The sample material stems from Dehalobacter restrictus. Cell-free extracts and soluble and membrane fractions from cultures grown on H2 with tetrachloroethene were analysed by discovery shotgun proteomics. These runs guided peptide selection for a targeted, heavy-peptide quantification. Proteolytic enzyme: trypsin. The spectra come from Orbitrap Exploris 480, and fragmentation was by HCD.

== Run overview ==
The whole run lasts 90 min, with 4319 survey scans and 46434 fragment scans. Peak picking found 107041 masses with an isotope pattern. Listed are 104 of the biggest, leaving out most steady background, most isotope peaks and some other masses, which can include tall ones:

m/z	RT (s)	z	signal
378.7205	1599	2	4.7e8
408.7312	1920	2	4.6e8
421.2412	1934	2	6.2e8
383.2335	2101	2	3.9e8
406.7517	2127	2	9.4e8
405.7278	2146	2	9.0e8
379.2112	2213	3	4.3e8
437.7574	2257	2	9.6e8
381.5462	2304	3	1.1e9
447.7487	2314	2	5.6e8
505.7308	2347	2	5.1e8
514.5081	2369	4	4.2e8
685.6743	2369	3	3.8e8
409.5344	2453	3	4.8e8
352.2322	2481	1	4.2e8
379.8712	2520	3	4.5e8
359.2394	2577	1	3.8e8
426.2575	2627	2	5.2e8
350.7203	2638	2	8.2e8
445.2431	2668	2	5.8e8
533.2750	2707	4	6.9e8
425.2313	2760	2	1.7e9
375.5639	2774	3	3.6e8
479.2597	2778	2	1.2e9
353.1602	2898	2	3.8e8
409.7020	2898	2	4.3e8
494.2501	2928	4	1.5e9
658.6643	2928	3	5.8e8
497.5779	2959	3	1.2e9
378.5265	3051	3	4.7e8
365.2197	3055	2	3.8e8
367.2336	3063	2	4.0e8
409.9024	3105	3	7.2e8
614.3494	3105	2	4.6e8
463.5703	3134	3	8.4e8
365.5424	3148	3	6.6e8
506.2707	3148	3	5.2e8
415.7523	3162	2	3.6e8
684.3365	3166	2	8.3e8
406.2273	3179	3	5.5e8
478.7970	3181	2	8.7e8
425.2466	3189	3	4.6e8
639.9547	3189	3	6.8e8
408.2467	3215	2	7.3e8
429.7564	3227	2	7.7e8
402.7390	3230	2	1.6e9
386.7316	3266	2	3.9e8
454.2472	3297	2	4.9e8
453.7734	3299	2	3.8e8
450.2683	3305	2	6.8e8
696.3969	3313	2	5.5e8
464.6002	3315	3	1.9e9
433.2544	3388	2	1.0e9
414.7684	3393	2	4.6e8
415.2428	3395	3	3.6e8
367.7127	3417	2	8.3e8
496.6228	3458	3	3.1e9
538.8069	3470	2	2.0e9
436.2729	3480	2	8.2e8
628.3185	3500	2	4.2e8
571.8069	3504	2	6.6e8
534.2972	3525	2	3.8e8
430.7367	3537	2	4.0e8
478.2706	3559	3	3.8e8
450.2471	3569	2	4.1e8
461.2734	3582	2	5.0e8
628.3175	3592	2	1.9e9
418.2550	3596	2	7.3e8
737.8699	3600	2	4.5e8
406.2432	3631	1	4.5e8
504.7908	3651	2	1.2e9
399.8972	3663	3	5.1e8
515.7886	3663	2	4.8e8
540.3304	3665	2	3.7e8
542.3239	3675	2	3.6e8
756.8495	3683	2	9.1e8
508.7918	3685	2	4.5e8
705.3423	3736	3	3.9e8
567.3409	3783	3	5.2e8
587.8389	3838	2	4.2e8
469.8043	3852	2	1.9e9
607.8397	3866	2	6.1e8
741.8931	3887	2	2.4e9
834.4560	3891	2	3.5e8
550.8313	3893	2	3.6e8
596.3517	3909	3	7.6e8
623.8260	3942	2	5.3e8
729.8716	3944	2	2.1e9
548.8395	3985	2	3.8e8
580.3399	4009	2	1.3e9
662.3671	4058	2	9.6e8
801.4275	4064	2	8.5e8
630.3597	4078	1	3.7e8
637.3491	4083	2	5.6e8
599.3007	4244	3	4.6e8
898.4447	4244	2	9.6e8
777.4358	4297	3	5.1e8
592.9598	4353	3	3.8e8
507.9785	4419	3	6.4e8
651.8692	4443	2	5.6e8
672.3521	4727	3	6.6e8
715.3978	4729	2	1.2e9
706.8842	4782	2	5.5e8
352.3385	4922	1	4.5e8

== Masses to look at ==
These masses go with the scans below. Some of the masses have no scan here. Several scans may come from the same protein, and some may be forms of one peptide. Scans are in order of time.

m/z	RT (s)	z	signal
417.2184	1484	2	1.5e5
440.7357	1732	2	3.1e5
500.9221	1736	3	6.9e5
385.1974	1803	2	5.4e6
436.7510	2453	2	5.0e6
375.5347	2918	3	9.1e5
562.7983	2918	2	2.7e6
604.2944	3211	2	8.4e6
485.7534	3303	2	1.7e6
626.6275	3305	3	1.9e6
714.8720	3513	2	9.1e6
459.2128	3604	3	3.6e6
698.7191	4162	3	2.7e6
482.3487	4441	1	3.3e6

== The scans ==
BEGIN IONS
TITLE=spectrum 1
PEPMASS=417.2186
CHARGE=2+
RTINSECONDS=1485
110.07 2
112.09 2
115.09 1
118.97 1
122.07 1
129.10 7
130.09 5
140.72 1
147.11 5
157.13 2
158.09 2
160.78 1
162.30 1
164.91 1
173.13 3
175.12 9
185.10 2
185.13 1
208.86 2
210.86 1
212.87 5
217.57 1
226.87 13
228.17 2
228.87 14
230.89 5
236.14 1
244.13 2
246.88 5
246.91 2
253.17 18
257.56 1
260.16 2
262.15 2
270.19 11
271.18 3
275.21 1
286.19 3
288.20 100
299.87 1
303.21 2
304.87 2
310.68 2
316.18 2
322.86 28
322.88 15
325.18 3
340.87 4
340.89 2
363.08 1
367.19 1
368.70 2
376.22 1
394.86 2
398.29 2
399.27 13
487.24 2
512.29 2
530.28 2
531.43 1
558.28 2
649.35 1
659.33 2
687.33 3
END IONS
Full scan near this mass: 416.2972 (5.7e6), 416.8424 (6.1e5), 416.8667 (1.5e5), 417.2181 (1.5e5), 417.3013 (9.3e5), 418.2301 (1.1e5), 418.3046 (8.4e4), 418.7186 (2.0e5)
Fragment assignments: none
Peptide: unknown

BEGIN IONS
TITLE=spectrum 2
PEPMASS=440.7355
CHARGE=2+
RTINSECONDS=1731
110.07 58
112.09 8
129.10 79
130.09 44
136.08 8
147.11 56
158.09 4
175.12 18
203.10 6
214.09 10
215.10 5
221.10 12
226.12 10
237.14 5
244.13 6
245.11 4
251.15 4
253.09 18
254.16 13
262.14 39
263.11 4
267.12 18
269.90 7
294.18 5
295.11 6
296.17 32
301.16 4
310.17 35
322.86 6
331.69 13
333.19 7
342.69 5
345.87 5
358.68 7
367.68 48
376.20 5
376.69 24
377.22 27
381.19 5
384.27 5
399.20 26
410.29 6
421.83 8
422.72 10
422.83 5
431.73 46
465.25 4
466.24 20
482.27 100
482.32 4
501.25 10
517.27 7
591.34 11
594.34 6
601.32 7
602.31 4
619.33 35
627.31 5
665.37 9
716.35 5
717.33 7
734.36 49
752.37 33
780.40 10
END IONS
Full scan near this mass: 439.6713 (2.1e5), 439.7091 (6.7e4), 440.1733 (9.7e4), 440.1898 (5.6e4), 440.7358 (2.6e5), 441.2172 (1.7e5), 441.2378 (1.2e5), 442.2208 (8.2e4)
Fragment assignments: none
Peptide: unknown

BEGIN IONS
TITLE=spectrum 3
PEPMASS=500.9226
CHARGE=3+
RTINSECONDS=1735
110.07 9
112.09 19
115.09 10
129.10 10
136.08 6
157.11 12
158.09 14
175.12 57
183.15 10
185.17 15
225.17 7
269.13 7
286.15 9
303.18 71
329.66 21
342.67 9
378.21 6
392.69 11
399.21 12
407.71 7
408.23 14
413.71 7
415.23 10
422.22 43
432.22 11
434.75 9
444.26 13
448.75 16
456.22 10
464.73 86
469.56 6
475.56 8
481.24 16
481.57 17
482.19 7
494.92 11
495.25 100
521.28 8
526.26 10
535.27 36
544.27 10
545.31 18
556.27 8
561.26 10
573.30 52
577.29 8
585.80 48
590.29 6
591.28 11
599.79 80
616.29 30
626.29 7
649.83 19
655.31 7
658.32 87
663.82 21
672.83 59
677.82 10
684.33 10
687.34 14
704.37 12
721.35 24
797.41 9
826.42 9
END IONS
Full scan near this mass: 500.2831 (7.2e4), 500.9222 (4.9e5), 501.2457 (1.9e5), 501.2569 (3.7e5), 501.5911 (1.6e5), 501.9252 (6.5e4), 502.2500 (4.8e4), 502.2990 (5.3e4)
Fragment assignments: 175.12 y1; 303.18 y2; 432.22 y3; 561.26 y4; 658.32 y5; 329.66 y5++; 407.71 y6++; 464.73 y7++; 616.29 y10++; 672.83 y11++; 444.26 b4; 573.30 b5; 687.34 b6; 422.22 b7++; 535.27 b9++; 599.79 b10++; 663.82 b11++; 157.11 y1-H2O; 158.09 y1-NH3; 286.15 y2-NH3; 456.22 y7-NH3++; 556.27 b5-NH3; 826.42 b7-NH3; 413.71 b7-NH3++; 526.26 b9-H2O++; 591.28 b10-NH3++; 655.31 b11-NH3++; 545.31 a5; 494.92 p-H2O+++; 495.25 p-NH3+++; 112.09 R-NH3 immonium
Peptide: RLSSENRPEEQR
Match confidence: very high

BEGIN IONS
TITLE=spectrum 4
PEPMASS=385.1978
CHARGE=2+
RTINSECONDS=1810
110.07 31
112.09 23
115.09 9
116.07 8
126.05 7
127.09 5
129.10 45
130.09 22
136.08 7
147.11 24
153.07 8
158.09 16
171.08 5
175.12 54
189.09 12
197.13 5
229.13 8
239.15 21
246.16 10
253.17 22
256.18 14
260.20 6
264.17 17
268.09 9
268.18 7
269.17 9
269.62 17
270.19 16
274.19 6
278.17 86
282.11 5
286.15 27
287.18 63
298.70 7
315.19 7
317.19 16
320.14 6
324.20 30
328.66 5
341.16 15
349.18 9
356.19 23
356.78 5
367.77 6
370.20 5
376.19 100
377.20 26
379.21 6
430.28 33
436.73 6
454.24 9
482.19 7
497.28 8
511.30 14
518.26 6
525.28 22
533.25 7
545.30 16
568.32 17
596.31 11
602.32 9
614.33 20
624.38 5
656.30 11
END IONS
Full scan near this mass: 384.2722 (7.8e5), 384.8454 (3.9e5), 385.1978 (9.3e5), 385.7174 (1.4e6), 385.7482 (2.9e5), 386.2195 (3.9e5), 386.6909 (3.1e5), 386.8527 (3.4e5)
Fragment assignments: none
Peptide: not identified

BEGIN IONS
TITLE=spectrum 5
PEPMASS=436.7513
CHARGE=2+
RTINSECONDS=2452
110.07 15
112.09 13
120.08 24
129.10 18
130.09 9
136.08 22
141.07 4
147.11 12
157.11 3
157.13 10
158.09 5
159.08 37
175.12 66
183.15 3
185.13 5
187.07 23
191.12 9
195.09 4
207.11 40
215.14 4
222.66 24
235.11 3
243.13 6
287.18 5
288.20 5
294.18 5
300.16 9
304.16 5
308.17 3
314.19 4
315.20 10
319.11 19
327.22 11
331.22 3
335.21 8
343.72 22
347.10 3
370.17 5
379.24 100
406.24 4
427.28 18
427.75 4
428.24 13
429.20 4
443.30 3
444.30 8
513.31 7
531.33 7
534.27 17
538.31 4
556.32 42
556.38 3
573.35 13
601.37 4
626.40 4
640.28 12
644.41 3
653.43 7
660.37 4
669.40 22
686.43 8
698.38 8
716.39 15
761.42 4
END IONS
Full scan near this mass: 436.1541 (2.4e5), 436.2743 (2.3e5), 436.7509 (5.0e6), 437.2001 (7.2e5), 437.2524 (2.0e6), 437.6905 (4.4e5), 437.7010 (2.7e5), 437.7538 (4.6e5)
Fragment assignments: 175.12 y1; 331.22 y2; 444.30 y3; 573.35 y4; 287.18 y4++; 686.43 y5; 343.72 y5++; 379.24 y6++; 187.07 b2; 300.16 b3; 429.20 b4; 698.38 b6; 157.11 y1-H2O; 158.09 y1-NH3; 314.19 y2-NH3; 427.28 y3-NH3; 556.32 y4-NH3; 669.40 y5-NH3; 335.21 y5-NH3++; 159.08 a2; 427.75 p-H2O++; 428.24 p-NH3++; 157.13 int AL-CO; 185.13 int AL; 215.14 int LE-CO; 243.13 int LE; 112.09 R-NH3 immonium
Peptide: DALEIRR
Match confidence: high

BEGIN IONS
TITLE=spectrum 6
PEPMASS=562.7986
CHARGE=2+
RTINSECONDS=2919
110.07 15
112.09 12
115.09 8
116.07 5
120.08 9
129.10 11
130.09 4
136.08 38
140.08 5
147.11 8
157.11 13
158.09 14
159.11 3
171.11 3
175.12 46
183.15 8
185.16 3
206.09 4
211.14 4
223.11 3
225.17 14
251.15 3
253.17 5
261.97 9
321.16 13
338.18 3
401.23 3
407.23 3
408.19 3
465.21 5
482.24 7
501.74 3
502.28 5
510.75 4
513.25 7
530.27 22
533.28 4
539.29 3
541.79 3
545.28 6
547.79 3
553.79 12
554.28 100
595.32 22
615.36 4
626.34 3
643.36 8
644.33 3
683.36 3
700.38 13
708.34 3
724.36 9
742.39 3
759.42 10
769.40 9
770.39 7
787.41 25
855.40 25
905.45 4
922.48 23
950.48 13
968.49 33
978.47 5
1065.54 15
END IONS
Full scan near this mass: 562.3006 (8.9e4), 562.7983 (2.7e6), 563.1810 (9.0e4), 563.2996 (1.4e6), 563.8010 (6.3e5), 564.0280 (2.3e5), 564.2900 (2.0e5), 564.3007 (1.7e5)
Fragment assignments: 175.12 y1; 338.18 y2; 482.24 y4; 595.32 y5; 724.36 y6; 855.40 y7; 968.49 y8; 401.23 b3; 530.27 b4; 643.36 b5; 700.38 b6; 787.41 b7; 950.48 b8; 157.11 y1-H2O; 158.09 y1-NH3; 321.16 y2-NH3; 408.19 y3-NH3; 465.21 y4-NH3; 253.17 b2-NH3; 513.25 b4-NH3; 626.34 b5-NH3; 683.36 b6-NH3; 769.40 b7-H2O; 770.39 b7-NH3; 502.28 a4; 615.36 a5; 759.42 a7; 922.48 a8; 553.79 p-H2O++; 554.28 p-NH3++; 171.11 int IG; 112.09 R-NH3 immonium; 136.08 Y immonium
Peptide: RLMEIGSYR
Match confidence: very high

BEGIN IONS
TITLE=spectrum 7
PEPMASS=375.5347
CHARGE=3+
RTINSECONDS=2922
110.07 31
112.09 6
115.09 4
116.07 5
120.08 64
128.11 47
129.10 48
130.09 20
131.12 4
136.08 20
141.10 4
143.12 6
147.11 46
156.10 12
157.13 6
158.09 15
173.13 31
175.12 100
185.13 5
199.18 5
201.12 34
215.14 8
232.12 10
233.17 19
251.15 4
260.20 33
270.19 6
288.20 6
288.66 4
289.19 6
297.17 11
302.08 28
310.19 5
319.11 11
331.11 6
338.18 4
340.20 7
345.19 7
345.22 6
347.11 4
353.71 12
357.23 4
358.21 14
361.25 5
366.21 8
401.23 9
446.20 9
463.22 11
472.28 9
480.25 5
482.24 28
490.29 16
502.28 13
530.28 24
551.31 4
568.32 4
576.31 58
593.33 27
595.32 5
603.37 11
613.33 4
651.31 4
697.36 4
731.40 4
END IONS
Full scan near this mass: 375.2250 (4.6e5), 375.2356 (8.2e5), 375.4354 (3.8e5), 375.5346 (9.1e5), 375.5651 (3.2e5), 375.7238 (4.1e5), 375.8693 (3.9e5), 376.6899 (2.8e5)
Same neutral mass as scan 6, in a different charge state and at about the same time. Shared peaks include that scan's b3, b4, y1, y2, y4 and y5.
Fragment assignments: 175.12 y1; 338.18 y2; 482.24 y4; 595.32 y5; 270.19 b2; 401.23 b3; 201.12 b3++; 530.28 b4; 158.09 y1-NH3; 502.28 a4; 112.09 R-NH3 immonium; 136.08 Y immonium
Peptide: RLMEIGSYR
Match confidence: very high

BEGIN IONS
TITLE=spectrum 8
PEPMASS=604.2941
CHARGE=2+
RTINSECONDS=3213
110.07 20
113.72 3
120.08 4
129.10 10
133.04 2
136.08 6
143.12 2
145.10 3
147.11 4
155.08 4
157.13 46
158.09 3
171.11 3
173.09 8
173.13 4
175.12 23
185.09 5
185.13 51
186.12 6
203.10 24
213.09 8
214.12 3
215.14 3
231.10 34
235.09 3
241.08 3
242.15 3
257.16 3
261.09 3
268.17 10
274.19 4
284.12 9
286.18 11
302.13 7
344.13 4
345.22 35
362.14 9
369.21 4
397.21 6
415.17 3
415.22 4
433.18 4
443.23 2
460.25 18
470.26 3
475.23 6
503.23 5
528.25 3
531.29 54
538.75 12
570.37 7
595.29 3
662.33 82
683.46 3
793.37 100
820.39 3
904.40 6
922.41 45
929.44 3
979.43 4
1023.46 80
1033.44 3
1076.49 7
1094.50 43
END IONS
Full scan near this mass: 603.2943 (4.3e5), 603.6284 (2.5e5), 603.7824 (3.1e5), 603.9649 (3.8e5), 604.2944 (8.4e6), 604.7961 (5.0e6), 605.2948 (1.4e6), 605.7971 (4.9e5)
Fragment assignments: 175.12 y1; 274.19 y2; 345.22 y3; 460.25 y4; 531.29 y5; 662.33 y6; 793.37 y7; 922.41 y8; 1023.46 y9; 1094.50 y10; 185.13 b2; 286.18 b3; 415.22 b4; 158.09 y1-NH3; 257.16 y2-NH3; 443.23 y4-NH3; 904.40 y8-H2O; 503.23 y9-H2O++; 1076.49 y10-H2O; 538.75 y10-H2O++; 268.17 b3-H2O; 397.21 b4-H2O; 528.25 b5-H2O; 157.13 a2; 595.29 p-H2O++; 143.12 int AV-CO; 145.10 int AT-CO; 155.08 int AT-H2O; 171.11 int AV; 173.09 int AT; 203.10 int TE-CO; 213.09 int TE-H2O; 231.10 int TE; 261.09 int EM; 284.12 int ATE-H2O; 302.13 int ATE; 344.13 int TEM-H2O; 362.14 int TEM; 433.18 int ATEM
Peptide: IATEMMADAVR
Match confidence: very high

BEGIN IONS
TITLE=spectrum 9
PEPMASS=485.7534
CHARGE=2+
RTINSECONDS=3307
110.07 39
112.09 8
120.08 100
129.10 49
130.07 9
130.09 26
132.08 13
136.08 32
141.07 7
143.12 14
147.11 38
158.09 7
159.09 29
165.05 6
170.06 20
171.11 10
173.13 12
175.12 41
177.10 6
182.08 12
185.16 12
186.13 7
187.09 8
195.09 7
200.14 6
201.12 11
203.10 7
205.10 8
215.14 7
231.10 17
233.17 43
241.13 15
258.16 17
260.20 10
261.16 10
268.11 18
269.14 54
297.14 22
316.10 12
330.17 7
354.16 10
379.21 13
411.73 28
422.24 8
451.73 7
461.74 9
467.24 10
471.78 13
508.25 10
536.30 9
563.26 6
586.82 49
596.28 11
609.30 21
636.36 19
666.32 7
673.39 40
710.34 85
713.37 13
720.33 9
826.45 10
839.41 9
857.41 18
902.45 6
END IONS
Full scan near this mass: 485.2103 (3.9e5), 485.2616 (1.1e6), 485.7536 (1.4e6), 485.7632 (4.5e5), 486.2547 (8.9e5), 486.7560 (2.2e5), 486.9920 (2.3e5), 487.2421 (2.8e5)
Fragment assignments: 175.12 y1; 379.21 y3; 508.25 y4; 609.30 y5; 710.34 y6; 857.41 y7; 261.16 b2; 158.09 y1-NH3; 839.41 y7-H2O; 233.17 a2; 112.09 R-NH3 immonium; 120.08 F immonium
Peptide: LFTTEGFR
Match confidence: very high

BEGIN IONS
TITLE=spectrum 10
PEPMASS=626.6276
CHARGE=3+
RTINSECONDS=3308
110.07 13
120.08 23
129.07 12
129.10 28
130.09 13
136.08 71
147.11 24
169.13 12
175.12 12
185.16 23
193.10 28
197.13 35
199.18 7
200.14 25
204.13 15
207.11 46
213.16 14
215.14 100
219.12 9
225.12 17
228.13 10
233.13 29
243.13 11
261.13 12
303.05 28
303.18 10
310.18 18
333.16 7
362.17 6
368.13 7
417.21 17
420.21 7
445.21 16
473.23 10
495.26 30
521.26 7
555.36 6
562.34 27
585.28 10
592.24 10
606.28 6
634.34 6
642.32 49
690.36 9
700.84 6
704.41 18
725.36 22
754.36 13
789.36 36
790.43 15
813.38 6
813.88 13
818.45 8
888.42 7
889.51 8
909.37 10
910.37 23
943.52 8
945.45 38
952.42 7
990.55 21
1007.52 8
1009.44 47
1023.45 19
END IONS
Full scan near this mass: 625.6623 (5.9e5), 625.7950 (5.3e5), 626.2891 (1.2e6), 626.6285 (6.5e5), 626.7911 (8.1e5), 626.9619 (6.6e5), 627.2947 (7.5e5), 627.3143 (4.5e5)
Fragment assignments: 147.11 y1; 204.13 y2; 420.21 y4; 606.28 y6; 700.84 y14++; 129.10 y1-H2O; 130.09 y1-NH3; 813.38 y16-H2O++; 813.88 y16-NH3++; 207.11 a2; 110.07 H immonium; 120.08 F immonium
Peptide: SFQDSGPHGVLFGETDGK
Match confidence: high
Looks chimeric with: EIGYM(ox)FGQYK, 2+, precursor 626.29. Ions: 243.13 b2; 310.18 y2; 495.26 y4; 642.32 y5; 789.36 y6; 952.42 y7; 1009.44 y8

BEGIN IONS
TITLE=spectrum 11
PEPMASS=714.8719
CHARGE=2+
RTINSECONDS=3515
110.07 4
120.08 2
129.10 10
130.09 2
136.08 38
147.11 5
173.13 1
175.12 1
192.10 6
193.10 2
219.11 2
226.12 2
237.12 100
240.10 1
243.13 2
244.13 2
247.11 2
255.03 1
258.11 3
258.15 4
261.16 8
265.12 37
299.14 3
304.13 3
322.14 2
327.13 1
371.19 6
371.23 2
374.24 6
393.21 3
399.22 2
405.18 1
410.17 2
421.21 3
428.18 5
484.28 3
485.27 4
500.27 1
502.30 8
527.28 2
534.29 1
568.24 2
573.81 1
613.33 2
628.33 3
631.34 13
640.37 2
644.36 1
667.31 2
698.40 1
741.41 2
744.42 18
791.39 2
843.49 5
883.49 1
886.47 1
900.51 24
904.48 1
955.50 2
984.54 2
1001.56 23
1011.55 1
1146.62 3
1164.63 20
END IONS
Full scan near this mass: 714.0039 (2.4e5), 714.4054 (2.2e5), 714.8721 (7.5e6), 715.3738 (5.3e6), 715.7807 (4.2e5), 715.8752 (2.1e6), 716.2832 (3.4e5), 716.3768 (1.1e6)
Fragment assignments: 147.11 y1; 261.16 y2; 374.24 y3; 502.30 y4; 631.34 y5; 744.42 y6; 843.49 y7; 900.51 y8; 1001.56 y9; 1164.63 y10; 265.12 b2; 428.18 b3; 129.10 y1-H2O; 130.09 y1-NH3; 244.13 y2-NH3; 484.28 y4-H2O; 485.27 y4-NH3; 613.33 y5-H2O; 883.49 y8-NH3; 984.54 y9-NH3; 1146.62 y10-H2O; 573.81 y10-H2O++; 247.11 b2-H2O; 410.17 b3-H2O; 568.24 b5-H2O; 667.31 b6-H2O; 237.12 a2; 240.10 int EQ-H2O; 243.13 int IE; 258.11 int EQ; 258.15 int TGV; 299.14 int YY-CO; 304.13 int YTG-H2O; 322.14 int YTG; 327.13 int YY; 371.19 int IEQ; 371.23 int TGVI; 399.22 int GVIE; 421.21 int YTGV; 136.08 Y immonium
Peptide: TYYTGVIEQLNK
Match confidence: very high

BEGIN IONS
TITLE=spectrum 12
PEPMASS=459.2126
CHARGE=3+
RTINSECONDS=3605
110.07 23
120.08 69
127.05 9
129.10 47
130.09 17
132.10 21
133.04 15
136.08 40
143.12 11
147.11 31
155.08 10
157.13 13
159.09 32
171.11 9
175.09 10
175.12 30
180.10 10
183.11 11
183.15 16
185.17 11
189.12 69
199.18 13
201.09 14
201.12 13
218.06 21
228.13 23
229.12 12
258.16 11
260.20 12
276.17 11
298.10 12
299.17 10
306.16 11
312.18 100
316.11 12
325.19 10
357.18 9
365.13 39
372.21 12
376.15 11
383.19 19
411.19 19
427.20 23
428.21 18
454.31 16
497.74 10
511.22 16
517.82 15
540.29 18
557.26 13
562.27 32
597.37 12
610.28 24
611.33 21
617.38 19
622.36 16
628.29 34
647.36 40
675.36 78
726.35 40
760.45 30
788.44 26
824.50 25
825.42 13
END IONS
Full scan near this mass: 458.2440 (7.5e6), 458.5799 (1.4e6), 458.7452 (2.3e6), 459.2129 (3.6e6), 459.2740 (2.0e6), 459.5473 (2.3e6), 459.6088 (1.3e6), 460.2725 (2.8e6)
Fragment assignments: 175.12 y1; 312.18 y2; 427.20 y3; 540.29 y4; 306.16 y5++; 726.35 y6; 825.42 y7; 218.06 b2; 365.13 b3; 497.74 y8-NH3++; 133.04 a1; 110.07 H immonium; 120.08 F immonium; 159.09 W immonium
Peptide: C(cam)GFWVDAIDHR
Match confidence: very high

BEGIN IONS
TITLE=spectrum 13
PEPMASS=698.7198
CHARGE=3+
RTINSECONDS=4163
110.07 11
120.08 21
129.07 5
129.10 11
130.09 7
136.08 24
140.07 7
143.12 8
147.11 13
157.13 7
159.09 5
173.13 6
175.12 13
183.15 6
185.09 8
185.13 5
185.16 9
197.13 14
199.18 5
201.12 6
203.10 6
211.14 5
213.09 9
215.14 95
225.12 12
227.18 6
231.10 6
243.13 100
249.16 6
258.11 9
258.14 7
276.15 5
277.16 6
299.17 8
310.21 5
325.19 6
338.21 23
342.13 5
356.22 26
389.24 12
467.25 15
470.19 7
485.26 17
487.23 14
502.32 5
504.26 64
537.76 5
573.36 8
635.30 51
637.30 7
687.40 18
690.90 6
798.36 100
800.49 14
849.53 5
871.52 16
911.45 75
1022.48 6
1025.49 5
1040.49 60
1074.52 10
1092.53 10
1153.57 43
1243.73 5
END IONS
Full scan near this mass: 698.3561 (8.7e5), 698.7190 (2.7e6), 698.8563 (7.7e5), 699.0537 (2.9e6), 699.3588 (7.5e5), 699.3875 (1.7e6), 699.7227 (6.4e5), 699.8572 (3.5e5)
Fragment assignments: 147.11 y1; 276.15 y2; 389.24 y3; 502.32 y4; 573.36 y5; 687.40 y6; 800.49 y7; 871.52 y8; 1243.73 y12; 690.90 y13++; 231.10 b2; 129.10 y1-H2O; 130.09 y1-NH3; 258.14 y2-H2O; 213.09 b2-H2O; 342.13 b3-H2O; 470.19 b4-H2O; 1092.53 b10-H2O; 203.10 a2; 110.07 H immonium
Peptide: ETEQIIHGTTLALNALLEK
Match confidence: high

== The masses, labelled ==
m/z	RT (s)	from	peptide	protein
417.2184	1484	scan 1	not assigned	-
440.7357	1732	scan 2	not assigned	-
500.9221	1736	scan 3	RLSSENRPEEQR	DNA-binding protein (A0A857DGZ2)
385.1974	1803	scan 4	not assigned	-
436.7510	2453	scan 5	DALEIRR	Hydantoinase/oxoprolinase family protein (A0A857DLH8)
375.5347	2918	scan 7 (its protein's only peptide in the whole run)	RLMEIGSYR	rpsM (rests on one peptide)
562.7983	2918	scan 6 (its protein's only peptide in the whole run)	RLMEIGSYR	rpsM (rests on one peptide)
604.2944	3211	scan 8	IATEMMADAVR	Hydantoinase/oxoprolinase family protein (A0A857DLH8)
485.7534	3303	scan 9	LFTTEGFR	Hydantoinase/oxoprolinase family protein (A0A857DLH8)
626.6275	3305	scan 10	SFQDSGPHGVLFGETDGK	DNA-binding protein (A0A857DGZ2)
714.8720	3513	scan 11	TYYTGVIEQLNK	Uncharacterized protein (A0A857DJ94)
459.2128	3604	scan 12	C(cam)GFWVDAIDHR	Uncharacterized protein (A0A857DJ94)
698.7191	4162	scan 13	ETEQIIHGTTLALNALLEK	Hydantoinase/oxoprolinase family protein (A0A857DLH8)
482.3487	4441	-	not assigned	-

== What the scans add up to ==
- Scans 3 and 10: 2 peptides of DNA-binding protein (GQ588_08075, A0A857DGZ2). These scans cover residues 219-236 and 353-364 of its 386 residues.
- Scans 5, 8, 9 and 13: 4 peptides of Hydantoinase/oxoprolinase family protein (GQ588_10245, A0A857DLH8). These scans cover residues 65-83, 90-104 and 425-435 of its 691 residues.
- Scans 11 and 12: 2 peptides of Uncharacterized protein (GQ588_07185, A0A857DJ94). These scans cover residues 25-36 and 81-91 of its 115 residues.